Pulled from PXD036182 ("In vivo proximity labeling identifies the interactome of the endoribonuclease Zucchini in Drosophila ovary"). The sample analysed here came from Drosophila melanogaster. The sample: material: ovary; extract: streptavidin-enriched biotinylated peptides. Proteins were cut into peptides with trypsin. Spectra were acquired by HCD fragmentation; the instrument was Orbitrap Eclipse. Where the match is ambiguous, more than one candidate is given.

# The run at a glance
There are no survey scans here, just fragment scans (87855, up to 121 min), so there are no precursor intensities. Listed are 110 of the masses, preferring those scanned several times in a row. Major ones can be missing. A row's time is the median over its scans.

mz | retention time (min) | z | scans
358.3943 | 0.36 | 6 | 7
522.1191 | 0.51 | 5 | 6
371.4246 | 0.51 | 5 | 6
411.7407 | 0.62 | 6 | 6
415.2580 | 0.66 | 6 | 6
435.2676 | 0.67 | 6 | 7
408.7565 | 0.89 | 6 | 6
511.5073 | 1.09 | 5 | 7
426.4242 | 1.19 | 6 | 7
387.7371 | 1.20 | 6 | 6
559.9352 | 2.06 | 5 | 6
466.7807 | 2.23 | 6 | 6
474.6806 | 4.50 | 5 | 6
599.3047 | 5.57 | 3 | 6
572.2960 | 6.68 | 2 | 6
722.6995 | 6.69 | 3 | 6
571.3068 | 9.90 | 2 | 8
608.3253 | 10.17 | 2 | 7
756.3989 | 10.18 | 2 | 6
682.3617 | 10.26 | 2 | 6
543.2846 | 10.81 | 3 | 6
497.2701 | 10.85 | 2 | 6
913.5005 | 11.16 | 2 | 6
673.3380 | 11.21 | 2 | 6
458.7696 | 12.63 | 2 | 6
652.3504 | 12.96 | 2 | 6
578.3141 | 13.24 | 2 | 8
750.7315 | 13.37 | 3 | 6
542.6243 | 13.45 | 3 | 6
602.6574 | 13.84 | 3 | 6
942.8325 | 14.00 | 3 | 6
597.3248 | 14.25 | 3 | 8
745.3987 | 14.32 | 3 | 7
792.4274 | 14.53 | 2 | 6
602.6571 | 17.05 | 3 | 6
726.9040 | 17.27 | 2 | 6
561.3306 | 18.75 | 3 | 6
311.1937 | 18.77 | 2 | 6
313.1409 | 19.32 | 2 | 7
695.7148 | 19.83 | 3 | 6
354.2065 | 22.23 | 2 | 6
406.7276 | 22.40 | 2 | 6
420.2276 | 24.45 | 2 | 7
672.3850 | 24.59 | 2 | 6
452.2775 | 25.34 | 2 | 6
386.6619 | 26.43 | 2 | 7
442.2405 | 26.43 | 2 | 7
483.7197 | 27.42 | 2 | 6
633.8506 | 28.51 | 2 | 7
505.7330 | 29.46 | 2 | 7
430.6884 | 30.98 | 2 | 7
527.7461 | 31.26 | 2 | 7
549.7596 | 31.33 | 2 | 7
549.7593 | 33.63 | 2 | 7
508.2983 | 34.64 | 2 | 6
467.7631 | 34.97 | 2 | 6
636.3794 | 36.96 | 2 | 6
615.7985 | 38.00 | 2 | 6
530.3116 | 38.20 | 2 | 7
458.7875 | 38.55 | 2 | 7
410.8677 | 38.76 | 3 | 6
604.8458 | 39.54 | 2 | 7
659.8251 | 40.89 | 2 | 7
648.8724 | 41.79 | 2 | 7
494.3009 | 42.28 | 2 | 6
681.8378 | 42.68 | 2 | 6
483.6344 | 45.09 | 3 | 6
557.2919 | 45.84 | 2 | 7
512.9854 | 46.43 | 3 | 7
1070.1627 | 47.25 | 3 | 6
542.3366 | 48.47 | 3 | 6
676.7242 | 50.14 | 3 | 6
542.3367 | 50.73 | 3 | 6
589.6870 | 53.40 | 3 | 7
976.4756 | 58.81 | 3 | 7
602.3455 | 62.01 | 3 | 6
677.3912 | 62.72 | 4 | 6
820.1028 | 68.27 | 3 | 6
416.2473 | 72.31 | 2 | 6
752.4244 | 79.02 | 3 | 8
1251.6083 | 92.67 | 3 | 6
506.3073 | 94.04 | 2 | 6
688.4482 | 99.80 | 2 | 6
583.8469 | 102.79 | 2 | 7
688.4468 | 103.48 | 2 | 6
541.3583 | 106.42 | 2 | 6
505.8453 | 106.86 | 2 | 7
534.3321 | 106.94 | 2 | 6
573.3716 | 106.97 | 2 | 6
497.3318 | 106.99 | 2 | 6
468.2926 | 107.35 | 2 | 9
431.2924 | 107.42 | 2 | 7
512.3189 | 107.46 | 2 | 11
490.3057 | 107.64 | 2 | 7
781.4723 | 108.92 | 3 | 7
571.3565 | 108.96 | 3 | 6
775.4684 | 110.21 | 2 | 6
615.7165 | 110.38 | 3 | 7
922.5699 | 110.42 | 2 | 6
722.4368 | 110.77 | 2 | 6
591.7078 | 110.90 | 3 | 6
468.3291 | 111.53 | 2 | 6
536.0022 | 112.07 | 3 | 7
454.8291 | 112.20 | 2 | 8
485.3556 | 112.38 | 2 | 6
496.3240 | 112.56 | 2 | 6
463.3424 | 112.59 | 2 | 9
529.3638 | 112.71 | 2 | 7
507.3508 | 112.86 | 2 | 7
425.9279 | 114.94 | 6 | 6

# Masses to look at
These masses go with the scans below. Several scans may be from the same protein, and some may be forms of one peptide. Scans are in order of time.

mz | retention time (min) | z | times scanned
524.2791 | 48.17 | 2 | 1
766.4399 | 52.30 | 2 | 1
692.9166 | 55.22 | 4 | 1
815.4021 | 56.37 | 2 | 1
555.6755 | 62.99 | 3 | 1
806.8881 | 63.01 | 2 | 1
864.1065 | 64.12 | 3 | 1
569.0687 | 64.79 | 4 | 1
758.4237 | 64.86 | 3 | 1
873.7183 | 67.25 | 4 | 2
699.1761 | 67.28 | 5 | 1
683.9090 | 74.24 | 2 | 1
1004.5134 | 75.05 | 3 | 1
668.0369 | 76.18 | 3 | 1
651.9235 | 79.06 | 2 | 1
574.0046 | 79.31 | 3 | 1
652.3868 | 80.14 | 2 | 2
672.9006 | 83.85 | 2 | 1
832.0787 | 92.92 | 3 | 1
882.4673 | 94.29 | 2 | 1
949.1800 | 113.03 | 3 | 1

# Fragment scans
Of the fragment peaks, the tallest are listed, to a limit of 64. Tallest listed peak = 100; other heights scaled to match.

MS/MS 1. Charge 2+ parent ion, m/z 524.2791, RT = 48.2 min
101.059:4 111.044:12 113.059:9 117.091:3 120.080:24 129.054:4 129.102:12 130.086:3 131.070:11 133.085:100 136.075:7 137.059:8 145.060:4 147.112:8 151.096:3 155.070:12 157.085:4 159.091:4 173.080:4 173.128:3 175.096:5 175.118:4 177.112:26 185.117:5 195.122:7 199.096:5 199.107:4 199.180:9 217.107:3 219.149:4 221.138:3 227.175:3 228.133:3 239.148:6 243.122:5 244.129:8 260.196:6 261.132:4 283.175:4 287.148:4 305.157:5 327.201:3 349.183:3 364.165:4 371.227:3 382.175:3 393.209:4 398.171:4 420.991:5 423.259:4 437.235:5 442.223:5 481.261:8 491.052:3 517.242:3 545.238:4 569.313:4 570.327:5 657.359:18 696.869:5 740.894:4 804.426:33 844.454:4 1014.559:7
Match: SGVFSFYIK
Match confidence: very high, 99%
Ion assignments: immonium F 120.08, y1-H2O 129.10, y1-NH3 130.09, immonium Y 136.08, b2 145.06, y1 147.11, b3 244.13, y2 260.20, int FSF-H2O 364.17, int FSF 382.18, int SFY 398.17, y3 423.26, int FSFY 545.24, y4 570.33, y5 657.36, y6 804.43

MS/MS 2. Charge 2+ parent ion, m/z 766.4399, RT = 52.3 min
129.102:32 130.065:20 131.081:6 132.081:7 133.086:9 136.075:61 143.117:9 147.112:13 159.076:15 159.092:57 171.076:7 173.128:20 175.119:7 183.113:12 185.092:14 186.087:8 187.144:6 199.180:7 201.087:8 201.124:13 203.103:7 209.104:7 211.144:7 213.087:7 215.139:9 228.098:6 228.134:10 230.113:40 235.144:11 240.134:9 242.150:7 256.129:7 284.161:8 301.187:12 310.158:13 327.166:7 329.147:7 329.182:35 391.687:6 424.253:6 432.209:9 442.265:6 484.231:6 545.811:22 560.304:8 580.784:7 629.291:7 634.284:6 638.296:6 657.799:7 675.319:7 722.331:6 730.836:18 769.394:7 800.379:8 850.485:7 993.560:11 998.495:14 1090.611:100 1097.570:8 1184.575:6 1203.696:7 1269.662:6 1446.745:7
Match: SAAVIPPISLSTTFK
Match confidence: high, 90%
Ion assignments: y1-H2O 129.10, a2 131.08, y1 147.11, b2 159.08, b3 230.11, int AAV 242.15, a4 301.19, b4 329.18, b5-H2O 424.25, b5 442.27, y10++ 545.81, y9 993.56, y10 1090.61, y11 1203.70

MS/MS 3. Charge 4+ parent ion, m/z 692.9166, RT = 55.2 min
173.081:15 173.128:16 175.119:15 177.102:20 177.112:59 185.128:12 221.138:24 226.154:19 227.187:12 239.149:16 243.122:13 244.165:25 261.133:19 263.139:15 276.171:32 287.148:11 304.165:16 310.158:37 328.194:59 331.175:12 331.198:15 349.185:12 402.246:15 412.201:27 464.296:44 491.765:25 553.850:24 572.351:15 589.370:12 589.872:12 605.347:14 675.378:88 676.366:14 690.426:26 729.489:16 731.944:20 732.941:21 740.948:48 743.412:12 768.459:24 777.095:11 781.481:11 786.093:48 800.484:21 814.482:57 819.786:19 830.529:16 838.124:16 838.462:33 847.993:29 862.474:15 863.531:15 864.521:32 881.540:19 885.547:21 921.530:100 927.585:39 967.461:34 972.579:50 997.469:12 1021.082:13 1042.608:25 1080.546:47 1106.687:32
Match: LIRQVATRLGISATFVDPTKLDLIK
Match confidence: high, 90%
Ion assignments: y8++ 464.30, b13++ 690.43, y6 729.49, b14-H2O++ 731.94, b14++ 740.95, b15++ 814.48, y7 830.53, b17++ 921.53, y8 927.59, y9 1042.61

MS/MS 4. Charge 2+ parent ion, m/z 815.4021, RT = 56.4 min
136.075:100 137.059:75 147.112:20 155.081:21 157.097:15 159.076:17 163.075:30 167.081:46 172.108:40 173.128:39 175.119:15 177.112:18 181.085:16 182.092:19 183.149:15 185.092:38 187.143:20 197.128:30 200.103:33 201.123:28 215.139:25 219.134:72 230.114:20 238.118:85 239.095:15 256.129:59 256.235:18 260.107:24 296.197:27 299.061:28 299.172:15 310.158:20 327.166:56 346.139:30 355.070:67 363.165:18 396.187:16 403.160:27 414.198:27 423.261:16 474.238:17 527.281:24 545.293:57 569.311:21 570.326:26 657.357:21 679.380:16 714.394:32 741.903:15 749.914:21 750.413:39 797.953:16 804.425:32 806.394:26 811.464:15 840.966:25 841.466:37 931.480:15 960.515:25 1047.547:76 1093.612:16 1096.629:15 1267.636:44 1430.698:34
Relative to scan 1, the neutral mass is about 582.25 Da heavier. The peaks in common include scan 1's y1, y3, y4, y5 and y6.
Match: QAYGYSGVFSFYIK
Match confidence: very high, 99%
Ion assignments: immonium Y 136.08, y1 147.11, a2 172.11, b2-H2O 182.09, b2 200.10, b3-NH3 346.14, b3 363.17, b4-NH3 403.16, y3 423.26, y4 570.33, y5 657.36, y6 804.43, parent-H2O++ 806.39, y8 960.52, y9 1047.55, y11 1267.64, y12 1430.70

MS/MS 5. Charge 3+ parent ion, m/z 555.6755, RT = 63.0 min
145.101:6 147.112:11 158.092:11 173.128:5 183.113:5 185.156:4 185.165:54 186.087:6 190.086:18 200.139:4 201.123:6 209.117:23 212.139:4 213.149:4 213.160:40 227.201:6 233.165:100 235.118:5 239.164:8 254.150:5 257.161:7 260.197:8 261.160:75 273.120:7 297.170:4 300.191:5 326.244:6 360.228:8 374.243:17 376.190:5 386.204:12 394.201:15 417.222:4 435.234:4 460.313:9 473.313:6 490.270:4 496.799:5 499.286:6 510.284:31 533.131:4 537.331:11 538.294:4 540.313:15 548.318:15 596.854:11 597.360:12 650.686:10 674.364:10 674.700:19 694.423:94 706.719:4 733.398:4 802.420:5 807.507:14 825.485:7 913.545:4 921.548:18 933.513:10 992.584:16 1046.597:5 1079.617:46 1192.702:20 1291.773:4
Match: LFIVLSANLPHSILK
Match confidence: very high, 99%
Ion assignments: y1 147.11, int AN-CO 158.09, int LS-CO 173.13, int LS-H2O 183.11, int IV-CO 185.17, int AN 186.09, int LS 201.12, int IV 213.16, a2 233.17, int PH 235.12, y2 260.20, b2 261.16, int SAN 273.12, int VLS 300.19, int IVL 326.24, int FIV 360.23, b3 374.24, int LSAN 386.20, int LPHS 435.23, y4 460.31, b4 473.31, y9++ 496.80, y10++ 540.31, int PHSIL 548.32, y11++ 596.85, y11++ isotope 597.36, y6 694.42, y7 807.51, y8 921.55, y9 992.58, y10 1079.62, y11 1192.70, y12 1291.77

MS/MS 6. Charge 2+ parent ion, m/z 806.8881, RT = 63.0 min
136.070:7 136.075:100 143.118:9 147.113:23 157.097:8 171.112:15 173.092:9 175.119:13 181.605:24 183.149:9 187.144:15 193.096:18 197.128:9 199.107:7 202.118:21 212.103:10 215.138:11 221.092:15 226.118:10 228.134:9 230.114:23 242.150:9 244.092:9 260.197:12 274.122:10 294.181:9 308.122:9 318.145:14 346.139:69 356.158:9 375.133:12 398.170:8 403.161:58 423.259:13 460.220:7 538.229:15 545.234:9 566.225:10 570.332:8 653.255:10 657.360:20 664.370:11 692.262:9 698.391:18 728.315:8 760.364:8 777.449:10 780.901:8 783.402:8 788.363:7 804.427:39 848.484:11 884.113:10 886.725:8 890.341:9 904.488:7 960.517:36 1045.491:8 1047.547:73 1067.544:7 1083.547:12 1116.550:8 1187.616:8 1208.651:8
Compared with scan 4, this peptide measures about 17.03 Da lighter. The peaks in common include scan 4's y1, y3, y4, y5, y6, y8 and y9. Shifted by that mass: that scan's b3 to 346.14.
Match: (-17.03)-QAYGYSGVFSFYIK
Match confidence: very high, 99%
Ion assignments: immonium Y 136.08, y1 147.11, int GV 157.10, int YG-CO 193.10, int YG 221.09, y2 260.20, int GYS 308.12, a3 318.15, b3 346.14, int SFY 398.17, b4 403.16, y3 423.26, a5 538.23, b5 566.23, y4 570.33, b6 653.26, y5 657.36, b7-H2O 692.26, y6 804.43, y8 960.52, y9 1047.55

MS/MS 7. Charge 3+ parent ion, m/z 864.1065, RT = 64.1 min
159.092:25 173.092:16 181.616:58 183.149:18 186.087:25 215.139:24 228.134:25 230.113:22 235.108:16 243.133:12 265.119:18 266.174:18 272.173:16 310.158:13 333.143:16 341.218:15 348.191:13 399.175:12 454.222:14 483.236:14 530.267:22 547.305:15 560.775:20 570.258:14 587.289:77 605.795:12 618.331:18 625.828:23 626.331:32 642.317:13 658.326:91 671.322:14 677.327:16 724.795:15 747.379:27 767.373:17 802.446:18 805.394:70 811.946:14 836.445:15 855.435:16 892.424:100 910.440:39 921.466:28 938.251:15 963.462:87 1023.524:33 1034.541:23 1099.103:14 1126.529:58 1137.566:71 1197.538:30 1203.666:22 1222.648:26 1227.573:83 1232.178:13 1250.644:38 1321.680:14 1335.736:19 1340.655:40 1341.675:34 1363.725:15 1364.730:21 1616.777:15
Match: GRYAVAEYLNIITYASFAGGNSPR
Match confidence: very high, 99%
Ion assignments: int AGG 186.09, int IT 215.14, int LN 228.13, int YA 235.11, int TY 265.12, y2 272.17, int LNI 341.22, y5 530.27, b10-NH3++ 560.78, y6-NH3 570.26, y6 587.29, b6 618.33, b11++ 625.83, b11++ isotope 626.33, y7 658.33, b7 747.38, y8 805.39, y9 892.42, b8 910.44, y10 963.46, b9 1023.52, y11 1126.53, b10 1137.57, a11 1222.65, y12 1227.57, b11 1250.64, a12 1335.74, y13 1340.66, b12 1363.73, b12 isotope 1364.73

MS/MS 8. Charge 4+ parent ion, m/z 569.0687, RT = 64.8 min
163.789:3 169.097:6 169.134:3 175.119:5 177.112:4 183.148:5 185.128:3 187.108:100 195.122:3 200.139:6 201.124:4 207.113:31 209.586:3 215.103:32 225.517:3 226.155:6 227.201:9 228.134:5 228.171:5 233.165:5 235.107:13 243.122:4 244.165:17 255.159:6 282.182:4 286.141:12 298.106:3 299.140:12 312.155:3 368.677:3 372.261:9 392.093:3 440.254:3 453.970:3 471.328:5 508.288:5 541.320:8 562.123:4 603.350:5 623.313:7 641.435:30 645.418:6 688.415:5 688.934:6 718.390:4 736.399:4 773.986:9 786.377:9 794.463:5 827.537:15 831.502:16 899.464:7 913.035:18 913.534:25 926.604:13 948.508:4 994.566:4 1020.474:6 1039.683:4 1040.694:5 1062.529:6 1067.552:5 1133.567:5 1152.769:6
Match: DVAYYDGLSHLIVSVGLVKPK
Match confidence: very high, 99%
Ion assignments: a2 187.11, int LS 201.12, int AY-CO 207.11, b2 215.10, y2-H2O 226.16, int VK 228.17, int AY 235.11, y2 244.17, b3 286.14, y3 372.26, y4 471.33, y6 641.44, y12++ 645.42, y13++ 688.93, y15++ 773.99, y8 827.54, y16++ 831.50, y17++ 913.04, y17++ isotope 913.53, y9 926.60, y18++ 994.57, y10 1039.68, y10 isotope 1040.69, y11 1152.77

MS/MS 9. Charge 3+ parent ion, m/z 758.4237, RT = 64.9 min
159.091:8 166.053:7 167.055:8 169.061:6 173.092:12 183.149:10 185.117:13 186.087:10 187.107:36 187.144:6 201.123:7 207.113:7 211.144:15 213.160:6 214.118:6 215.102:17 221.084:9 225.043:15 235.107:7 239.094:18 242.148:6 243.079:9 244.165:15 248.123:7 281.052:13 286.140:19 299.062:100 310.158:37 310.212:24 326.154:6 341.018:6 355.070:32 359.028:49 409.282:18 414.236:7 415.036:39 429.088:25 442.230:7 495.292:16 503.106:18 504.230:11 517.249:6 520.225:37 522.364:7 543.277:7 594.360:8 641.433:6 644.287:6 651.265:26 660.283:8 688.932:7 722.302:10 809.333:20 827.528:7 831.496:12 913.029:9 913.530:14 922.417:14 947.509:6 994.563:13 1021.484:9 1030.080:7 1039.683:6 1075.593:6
The same neutral mass as scan 8, in a different charge state and at about the same time. The peaks in common include that scan's y2, y6, y8, y10, y13++, y16++, y17++ and y18++.
Match: DVAYYDGLSHLIVSVGLVKPK
Match confidence: high, 90%
Ion assignments: a2 187.11, b2 215.10, y2 244.17, b3 286.14, y6 641.43, y13++ 688.93, y8 827.53, y16++ 831.50, y17++ 913.03, y17++ isotope 913.53, y18++ 994.56, y19++ 1030.08, y10 1039.68

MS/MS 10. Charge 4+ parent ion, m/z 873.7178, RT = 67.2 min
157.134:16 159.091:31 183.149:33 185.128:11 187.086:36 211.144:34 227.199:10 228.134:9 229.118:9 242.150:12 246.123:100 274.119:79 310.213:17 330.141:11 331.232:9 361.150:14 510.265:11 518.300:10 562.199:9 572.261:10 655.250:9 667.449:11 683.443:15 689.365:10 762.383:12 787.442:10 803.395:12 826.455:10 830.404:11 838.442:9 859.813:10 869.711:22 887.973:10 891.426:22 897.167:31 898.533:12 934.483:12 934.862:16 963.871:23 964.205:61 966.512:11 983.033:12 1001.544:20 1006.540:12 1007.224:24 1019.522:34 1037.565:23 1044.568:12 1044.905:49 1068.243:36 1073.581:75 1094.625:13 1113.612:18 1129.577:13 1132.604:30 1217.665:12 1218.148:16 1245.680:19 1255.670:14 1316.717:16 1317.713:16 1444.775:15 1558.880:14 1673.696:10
Match: SWSNQSILTRQQVMFKLQALIKENMGELAK
Match confidence: very high, 99%
Ion assignments: int AL-CO 157.13, immonium W 159.09, int AL 185.13, int QV 228.13, int LQ 242.15, a2 246.12, b2 274.12, int SNQ 330.14, y3 331.23, b3 361.15, y9++ 510.27, y7 762.38, b14++ 830.40, y8 891.43, y23+++ 897.17, y24+++ 934.86, y25+++ 963.87, y25+++ isotope 964.21, y26+++ 1006.54, y9 1019.52, y27+++ 1044.57, y28+++ 1073.58, y10 1132.60, y11 1245.68, y12 1316.72, y12 isotope 1317.71, y13 1444.78

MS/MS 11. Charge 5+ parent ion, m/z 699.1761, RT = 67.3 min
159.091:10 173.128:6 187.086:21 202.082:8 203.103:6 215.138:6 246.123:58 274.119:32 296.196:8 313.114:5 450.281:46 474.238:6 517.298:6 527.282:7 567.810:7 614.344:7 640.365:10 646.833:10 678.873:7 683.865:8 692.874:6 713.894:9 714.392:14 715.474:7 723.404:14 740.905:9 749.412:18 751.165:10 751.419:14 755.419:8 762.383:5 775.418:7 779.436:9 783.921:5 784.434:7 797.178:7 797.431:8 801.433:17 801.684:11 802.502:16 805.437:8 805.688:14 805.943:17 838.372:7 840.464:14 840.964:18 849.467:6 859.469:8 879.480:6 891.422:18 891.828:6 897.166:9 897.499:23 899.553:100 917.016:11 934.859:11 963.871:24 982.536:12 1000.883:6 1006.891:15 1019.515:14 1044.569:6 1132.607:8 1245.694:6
Same neutral mass as scan 10, at another charge and at about the same time. Recurring here: that scan's y8, y9, y10, y11, y23+++, y24+++, y25+++ and y27+++.
Match: SWSNQSILTRQQVMFKLQALIKENMGELAK
Match confidence: very high, 99%
Ion assignments: immonium W 159.09, a2 246.12, b2 274.12, y5 517.30, y11-H2O++ 614.34, y13-H2O++ 713.89, y13-H2O++ isotope 714.39, y7 762.38, y14++ 779.44, y22+++ 859.47, y8 891.42, y23+++ 897.17, y23+++ isotope 897.50, y16++ 917.02, y24+++ 934.86, y25+++ 963.87, y17++ 982.54, y9 1019.52, y27+++ 1044.57, y10 1132.61, y11 1245.69

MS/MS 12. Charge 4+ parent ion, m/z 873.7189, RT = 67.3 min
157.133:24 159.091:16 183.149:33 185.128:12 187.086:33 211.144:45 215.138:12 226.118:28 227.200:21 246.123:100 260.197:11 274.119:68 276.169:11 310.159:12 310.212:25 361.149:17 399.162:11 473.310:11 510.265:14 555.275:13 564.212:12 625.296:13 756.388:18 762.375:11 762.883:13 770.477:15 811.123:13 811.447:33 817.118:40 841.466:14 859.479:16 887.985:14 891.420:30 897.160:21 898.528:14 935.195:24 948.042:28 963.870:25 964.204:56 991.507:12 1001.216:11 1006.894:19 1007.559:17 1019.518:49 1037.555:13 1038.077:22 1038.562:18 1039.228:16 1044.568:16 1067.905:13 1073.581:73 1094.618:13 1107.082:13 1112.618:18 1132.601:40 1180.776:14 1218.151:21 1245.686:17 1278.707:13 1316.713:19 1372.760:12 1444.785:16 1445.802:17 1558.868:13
The same neutral mass as scan 11, at another charge and at about the same time. Shared peaks include scan 11's y8, y9, y10, y11, y22+++, y23+++, y25+++ and y27+++.
Match: SWSNQSILTRQQVMFKLQALIKENMGELAK
Match confidence: high, 90%
Ion assignments: immonium W 159.09, a2 246.12, b2 274.12, b3 361.15, y9++ 510.27, b13-NH3++ 756.39, y7 762.38, y22+++ 859.48, y8 891.42, y23+++ 897.16, y25+++ 963.87, y25+++ isotope 964.20, y9 1019.52, y27+++ 1044.57, y28+++ 1073.58, y10 1132.60, y11 1245.69, y12 1316.71, y13 1444.79

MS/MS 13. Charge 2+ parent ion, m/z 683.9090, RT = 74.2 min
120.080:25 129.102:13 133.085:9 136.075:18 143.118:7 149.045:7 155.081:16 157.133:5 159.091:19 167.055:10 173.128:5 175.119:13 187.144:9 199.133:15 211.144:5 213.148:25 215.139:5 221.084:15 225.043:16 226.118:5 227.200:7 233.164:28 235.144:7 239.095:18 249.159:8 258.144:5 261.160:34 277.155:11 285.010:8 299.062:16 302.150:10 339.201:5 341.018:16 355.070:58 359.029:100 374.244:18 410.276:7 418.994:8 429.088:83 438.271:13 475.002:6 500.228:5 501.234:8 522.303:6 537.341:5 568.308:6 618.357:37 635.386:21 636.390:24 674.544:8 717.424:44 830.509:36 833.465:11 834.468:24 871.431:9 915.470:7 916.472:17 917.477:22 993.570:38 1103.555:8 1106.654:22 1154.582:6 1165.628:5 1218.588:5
Match: LFLYIVGSVLSR
Match confidence: very high, 99%
Ion assignments: immonium F 120.08, immonium Y 136.08, y1 175.12, a2 233.16, b2 261.16, b3 374.24, y6 618.36, y7 717.42, y8 830.51, y9 993.57, y10 1106.65

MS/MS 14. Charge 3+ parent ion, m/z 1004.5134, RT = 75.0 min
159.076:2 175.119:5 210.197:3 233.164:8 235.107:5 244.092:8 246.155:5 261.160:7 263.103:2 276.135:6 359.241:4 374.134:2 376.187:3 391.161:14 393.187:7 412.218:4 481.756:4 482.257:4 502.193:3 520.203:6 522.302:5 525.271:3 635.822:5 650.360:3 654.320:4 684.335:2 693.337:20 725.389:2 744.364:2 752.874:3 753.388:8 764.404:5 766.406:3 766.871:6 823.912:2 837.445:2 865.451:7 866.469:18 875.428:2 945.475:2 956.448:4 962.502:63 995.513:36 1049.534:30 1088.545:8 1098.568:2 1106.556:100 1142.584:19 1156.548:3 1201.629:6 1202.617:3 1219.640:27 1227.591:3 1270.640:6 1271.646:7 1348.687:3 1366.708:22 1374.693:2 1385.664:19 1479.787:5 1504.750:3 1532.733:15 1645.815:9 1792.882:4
Match: SAATVSHVLEFQDFLFLGSPTNQYLAR
Match confidence: very high, 99%
Ion assignments: b2 159.08, y1 175.12, int FL-CO 233.16, int DF-CO 235.11, int QD 244.09, y2 246.16, int FL 261.16, int DF 263.10, int FQ 276.14, y3 359.24, int DFL 376.19, int FQD 391.16, b5-H2O 412.22, y8++ 481.76, y8++ isotope 482.26, int EFQD 520.20, y4 522.30, y9++ 525.27, b12++ 635.82, y5 650.36, b7 654.32, b13-H2O++ 684.34, b13++ 693.34, a8 725.39, b8 753.39, y6 764.40, b14++ 766.87, y7 865.45, b9 866.47, y8-NH3 945.48, y8 962.50, b10 995.51, y9 1049.53, y10-H2O 1088.55, y10 1106.56, b11 1142.58, y11-H2O 1201.63, y11-NH3 1202.62, y11 1219.64, b12 1270.64, b12 isotope 1271.65, y12-H2O 1348.69, y12 1366.71, b25-H2O++ 1374.69, b13 1385.66, y13 1479.79, b14 1532.73, b15 1645.82, b16 1792.88

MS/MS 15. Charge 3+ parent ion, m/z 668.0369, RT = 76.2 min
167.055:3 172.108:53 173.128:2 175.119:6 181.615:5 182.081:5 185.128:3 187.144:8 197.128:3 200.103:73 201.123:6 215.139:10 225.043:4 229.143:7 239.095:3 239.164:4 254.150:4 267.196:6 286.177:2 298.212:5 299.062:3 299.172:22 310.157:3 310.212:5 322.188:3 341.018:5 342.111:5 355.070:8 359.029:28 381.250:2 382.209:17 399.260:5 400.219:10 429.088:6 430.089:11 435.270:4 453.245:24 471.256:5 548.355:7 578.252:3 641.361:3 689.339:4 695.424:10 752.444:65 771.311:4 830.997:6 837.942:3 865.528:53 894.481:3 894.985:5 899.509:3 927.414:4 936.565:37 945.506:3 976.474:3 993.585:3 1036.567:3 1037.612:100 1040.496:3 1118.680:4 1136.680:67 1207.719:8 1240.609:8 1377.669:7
Match: LTLALIHSLLRPFGQC(+57.02)Y
Match confidence: high, 90%
Ion assignments: y1 182.08, a2 187.14, b2-H2O 197.13, b2 215.14, b3-H2O 310.21, y2 342.11, b4-H2O 381.25, b4 399.26, y11++ 689.34, y6 771.31, b15++ 831.00, y14++ 837.94, y15++ 894.48, y15++ isotope 894.99, y7 927.41, y8 1040.50, y10 1240.61, y11 1377.67

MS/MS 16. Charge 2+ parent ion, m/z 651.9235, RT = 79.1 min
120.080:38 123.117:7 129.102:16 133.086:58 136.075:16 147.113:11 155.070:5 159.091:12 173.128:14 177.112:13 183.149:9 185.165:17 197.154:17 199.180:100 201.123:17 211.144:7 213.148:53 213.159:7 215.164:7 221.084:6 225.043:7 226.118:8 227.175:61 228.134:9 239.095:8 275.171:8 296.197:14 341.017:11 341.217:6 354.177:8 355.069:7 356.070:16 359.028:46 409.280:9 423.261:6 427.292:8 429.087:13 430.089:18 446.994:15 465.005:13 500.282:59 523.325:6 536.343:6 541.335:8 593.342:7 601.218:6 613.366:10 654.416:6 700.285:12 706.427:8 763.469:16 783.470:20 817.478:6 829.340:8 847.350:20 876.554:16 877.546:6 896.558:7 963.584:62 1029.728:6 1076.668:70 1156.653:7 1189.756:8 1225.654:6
Match: LIISLINLYLK
Match confidence: very high, 99%
Ion assignments: y1-H2O 129.10, immonium Y 136.08, y1 147.11, a2 199.18, b2 227.18, int LIN 341.22, b4-H2O 409.28, y3 423.26, b4 427.29, y4 536.34, y6 763.47, y7 876.55, y8 963.58, y9 1076.67, y10 1189.76

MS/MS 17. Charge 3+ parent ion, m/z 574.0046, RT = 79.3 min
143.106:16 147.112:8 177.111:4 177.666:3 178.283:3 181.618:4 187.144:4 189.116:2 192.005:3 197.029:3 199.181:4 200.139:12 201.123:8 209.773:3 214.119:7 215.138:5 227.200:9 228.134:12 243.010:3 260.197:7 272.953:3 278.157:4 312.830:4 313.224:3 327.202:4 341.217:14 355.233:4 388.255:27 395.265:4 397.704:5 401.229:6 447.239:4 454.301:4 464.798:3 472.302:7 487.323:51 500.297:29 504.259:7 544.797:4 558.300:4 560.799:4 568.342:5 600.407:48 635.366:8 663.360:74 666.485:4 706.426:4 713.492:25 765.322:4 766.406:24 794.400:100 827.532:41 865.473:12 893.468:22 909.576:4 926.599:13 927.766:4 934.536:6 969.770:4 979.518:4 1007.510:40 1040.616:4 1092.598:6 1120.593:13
Match: RPFVYMVNLLVGALK
Match confidence: very high, 99%
Ion assignments: y1 147.11, int NL-CO 200.14, int VN 214.12, int NL 228.13, y2 260.20, y3-H2O 313.22, int VNL 327.20, int NLL 341.22, y4 388.26, b6++ 397.70, b3 401.23, b7++ 447.24, a4 472.30, y5 487.32, b4 500.30, b8++ 504.26, b9++ 560.80, y6 600.41, a5 635.37, b5 663.36, y7 713.49, a6 766.41, b6 794.40, y8 827.53, a7 865.47, b7 893.47, y9-NH3 909.58, y9 926.60, a8 979.52, b8 1007.51, y10-NH3 1040.62, a9 1092.60, b9 1120.59

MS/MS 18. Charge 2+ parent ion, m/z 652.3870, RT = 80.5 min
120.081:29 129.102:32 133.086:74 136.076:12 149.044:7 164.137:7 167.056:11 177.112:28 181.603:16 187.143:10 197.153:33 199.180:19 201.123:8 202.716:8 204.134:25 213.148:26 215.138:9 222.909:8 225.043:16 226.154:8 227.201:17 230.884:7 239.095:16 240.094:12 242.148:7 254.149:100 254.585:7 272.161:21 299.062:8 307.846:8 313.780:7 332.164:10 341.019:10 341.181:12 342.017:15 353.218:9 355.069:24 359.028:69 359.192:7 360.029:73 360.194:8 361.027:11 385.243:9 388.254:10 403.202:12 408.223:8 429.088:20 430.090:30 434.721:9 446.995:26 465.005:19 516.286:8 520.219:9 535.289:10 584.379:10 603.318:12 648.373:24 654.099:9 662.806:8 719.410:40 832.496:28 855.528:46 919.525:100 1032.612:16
Match: GTLISLALM(+15.99)AIGK
Match confidence: very high, 99%
Ion assignments: y1-H2O 129.10, y2 204.13, int AIG 242.15, b3-H2O 254.15, b3 272.16, int ALM(+15.99) 332.16, b4 385.24, y4 388.25, int ALM(+15.99)A 403.20, y5 535.29, y6-CH4SO 584.38, y6 648.37, y7 719.41, y8 832.50, y9-CH4SO 855.53, y9 919.53, y10 1032.61

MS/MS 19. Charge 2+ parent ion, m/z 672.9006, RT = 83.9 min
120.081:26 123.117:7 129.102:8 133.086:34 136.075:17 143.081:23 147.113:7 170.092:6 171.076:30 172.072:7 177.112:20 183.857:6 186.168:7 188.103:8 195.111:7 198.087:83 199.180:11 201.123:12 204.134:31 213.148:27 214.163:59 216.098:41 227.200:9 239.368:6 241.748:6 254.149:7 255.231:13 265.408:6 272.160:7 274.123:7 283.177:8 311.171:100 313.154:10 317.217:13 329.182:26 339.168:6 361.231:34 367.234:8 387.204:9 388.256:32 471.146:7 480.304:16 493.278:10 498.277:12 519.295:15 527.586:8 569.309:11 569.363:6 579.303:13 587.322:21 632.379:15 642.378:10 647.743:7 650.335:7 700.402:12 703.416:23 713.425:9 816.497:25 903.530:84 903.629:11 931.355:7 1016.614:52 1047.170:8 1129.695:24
Match: (+57.02)-GTLISLALMAIGK
Match confidence: moderate, 65%
Ion assignments: y1-H2O 129.10, y1 147.11, a2 188.10, b2-H2O 198.09, int IS 201.12, y2 204.13, b2 216.10, int SLA-H2O 254.15, int SLA 272.16, b3-H2O 311.17, y3 317.22, b3 329.18, int ALMA 387.20, y4 388.26, y5 519.30, y6 632.38, b6 642.38, y7 703.42, b7 713.43, y8 816.50, y9 903.53, y10 1016.61, y11 1129.70

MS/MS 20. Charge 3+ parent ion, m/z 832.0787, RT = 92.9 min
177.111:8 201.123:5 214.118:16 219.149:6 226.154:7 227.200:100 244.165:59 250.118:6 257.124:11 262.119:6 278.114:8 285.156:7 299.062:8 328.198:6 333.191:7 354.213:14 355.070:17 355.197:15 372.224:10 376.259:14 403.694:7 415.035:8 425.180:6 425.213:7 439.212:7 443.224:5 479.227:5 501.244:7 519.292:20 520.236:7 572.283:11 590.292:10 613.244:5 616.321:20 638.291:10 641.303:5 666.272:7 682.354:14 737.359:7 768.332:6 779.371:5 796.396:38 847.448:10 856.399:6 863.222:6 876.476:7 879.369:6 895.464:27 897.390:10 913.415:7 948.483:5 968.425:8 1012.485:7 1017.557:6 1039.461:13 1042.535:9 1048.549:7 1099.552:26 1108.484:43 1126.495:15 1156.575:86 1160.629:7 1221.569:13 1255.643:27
Match: VGGAASFFC(+57.02)AASIVGGFVNYFQPK
Match confidence: very high, 99%
Ion assignments: int SI 201.12, b3 214.12, y2-H2O 226.15, y2 244.17, int NY-CO 250.12, int GGAA 257.12, int GGF 262.12, int NY 278.11, b4 285.16, y3-H2O 354.21, y3-NH3 355.20, y3 372.22, int NYF 425.18, b6-H2O 425.21, b6 443.22, y4 519.29, b7-H2O 572.28, b7 590.29, y5 682.35, b8 737.36, y6-NH3 779.37, y6 796.40, y7 895.46, b9 897.39, b10 968.43, b11 1039.46, y8 1042.54, y9 1099.55, b12-H2O 1108.48, b12 1126.50, y10 1156.58, b13-H2O 1221.57, y11 1255.64

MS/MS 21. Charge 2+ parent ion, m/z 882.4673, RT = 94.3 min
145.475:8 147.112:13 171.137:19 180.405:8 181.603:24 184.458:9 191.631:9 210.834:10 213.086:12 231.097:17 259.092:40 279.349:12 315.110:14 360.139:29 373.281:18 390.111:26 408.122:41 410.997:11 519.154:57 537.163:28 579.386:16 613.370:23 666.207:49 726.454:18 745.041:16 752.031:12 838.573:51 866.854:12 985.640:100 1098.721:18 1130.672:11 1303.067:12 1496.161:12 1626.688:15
Match: C(+39.99)YTEEIFGPVLVILK
Match confidence: moderate, 70%
Ion assignments: y1 147.11, int TE-H2O 213.09, int TE 231.10, int EE 259.09, int TEE 360.14, y3 373.28, b3-H2O 390.11, b3 408.12, b4-H2O 519.15, b4 537.16, b5 666.21, y8 838.57, y9 985.64, y10 1098.72

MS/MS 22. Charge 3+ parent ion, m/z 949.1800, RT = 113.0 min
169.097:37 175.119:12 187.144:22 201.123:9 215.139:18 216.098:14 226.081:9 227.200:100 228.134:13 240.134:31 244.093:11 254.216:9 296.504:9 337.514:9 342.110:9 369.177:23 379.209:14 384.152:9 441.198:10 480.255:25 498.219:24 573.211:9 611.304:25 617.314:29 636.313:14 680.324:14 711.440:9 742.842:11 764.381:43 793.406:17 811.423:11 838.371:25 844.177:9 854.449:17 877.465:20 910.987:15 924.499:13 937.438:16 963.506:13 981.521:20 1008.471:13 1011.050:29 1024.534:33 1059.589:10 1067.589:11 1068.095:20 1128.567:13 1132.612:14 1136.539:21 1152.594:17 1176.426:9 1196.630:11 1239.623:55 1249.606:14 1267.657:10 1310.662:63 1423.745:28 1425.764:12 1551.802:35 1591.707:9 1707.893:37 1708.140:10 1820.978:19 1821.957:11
Match: ITPAAEELSLLGVQLASQFLFHTGFR
Match confidence: very high, 99%
Ion assignments: int PA 169.10, y1 175.12, a2 187.14, int LS 201.12, b2 215.14, int SQ 216.10, int VQ 228.13, int PAA 240.13, int PAAE 369.18, y3 379.21, y4 480.26, int PAAEE 498.22, int PAAEEL 611.30, y5 617.31, y6 764.38, y15++ 854.45, y7 877.47, y16++ 910.99, y18++ 1011.05, y8 1024.53, y19++ 1067.59, y19++ isotope 1068.10, y9 1152.59, y21++ 1196.63, y10 1239.62, y11 1310.66, y12 1423.75, y13 1551.80, y15 1707.89, y16 1820.98

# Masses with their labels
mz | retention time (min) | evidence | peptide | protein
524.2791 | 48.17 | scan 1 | SGVFSFYIK | Cth
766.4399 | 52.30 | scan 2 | SAAVIPPISLSTTFK | Cth
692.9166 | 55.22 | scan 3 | LIRQVATRLGISATFVDPTKLDLIK | Cth
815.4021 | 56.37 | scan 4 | QAYGYSGVFSFYIK | Cth
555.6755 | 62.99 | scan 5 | LFIVLSANLPHSILK | RE70333p (Q9VZE4)
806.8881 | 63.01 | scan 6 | (-17.03)-QAYGYSGVFSFYIK | Cth
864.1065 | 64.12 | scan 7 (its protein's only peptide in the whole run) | GRYAVAEYLNIITYASFAGGNSPR | Prim1 (rests on one peptide)
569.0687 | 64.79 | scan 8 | DVAYYDGLSHLIVSVGLVKPK | Nup154
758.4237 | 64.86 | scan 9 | DVAYYDGLSHLIVSVGLVKPK | Nup154
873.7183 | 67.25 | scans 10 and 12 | SWSNQSILTRQQVMFKLQALIKENMGELAK | CG17896
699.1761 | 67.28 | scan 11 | SWSNQSILTRQQVMFKLQALIKENMGELAK | CG17896
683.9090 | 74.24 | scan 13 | LFLYIVGSVLSR | faf
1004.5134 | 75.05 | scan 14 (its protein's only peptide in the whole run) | SAATVSHVLEFQDFLFLGSPTNQYLAR | Hmu (rests on one peptide)
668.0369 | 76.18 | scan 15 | LTLALIHSLLRPFGQC(+57.02)Y | faf
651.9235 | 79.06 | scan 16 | LIISLINLYLK | Nup154
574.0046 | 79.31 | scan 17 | RPFVYMVNLLVGALK | faf
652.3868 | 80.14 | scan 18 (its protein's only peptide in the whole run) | GTLISLALM(+15.99)AIGK | CG3509 protein (A0APA7) (rests on one peptide)
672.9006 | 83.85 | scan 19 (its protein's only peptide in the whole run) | (+57.02)-GTLISLALMAIGK (uncertain) | CG3509 protein (A0APA7), if the peptide is right (rests on one peptide)
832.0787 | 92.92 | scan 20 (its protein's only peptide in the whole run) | VGGAASFFC(+57.02)AASIVGGFVNYFQPK | ascorbate ferrireductase (transmembrane) (Q9VIU6) (rests on one peptide)
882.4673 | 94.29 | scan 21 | C(+39.99)YTEEIFGPVLVILK (uncertain) | CG17896, if the peptide is right
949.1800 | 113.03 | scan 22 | ITPAAEELSLLGVQLASQFLFHTGFR | faf

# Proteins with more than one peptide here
- Scans 1, 2, 3, 4 and 6: 4 peptides of cystathionine gamma-lyase (Cth, O97121). These scans cover residues 26-40, 112-136 and 299-312 of its 393 residues.
- Scans 8, 9 and 16: 2 peptides of Nuclear pore complex protein Nup154 (Nup154, Q9V463). These scans cover residues 122-142 and 819-829 of its 1365 residues.
- Scans 13, 15, 17 and 22: 4 peptides of Probable ubiquitin carboxyl-terminal hydrolase FAF (faf, P55824). These scans cover residues 320-336, 1276-1287, 1469-1483 and 2134-2159 of its 2778 residues.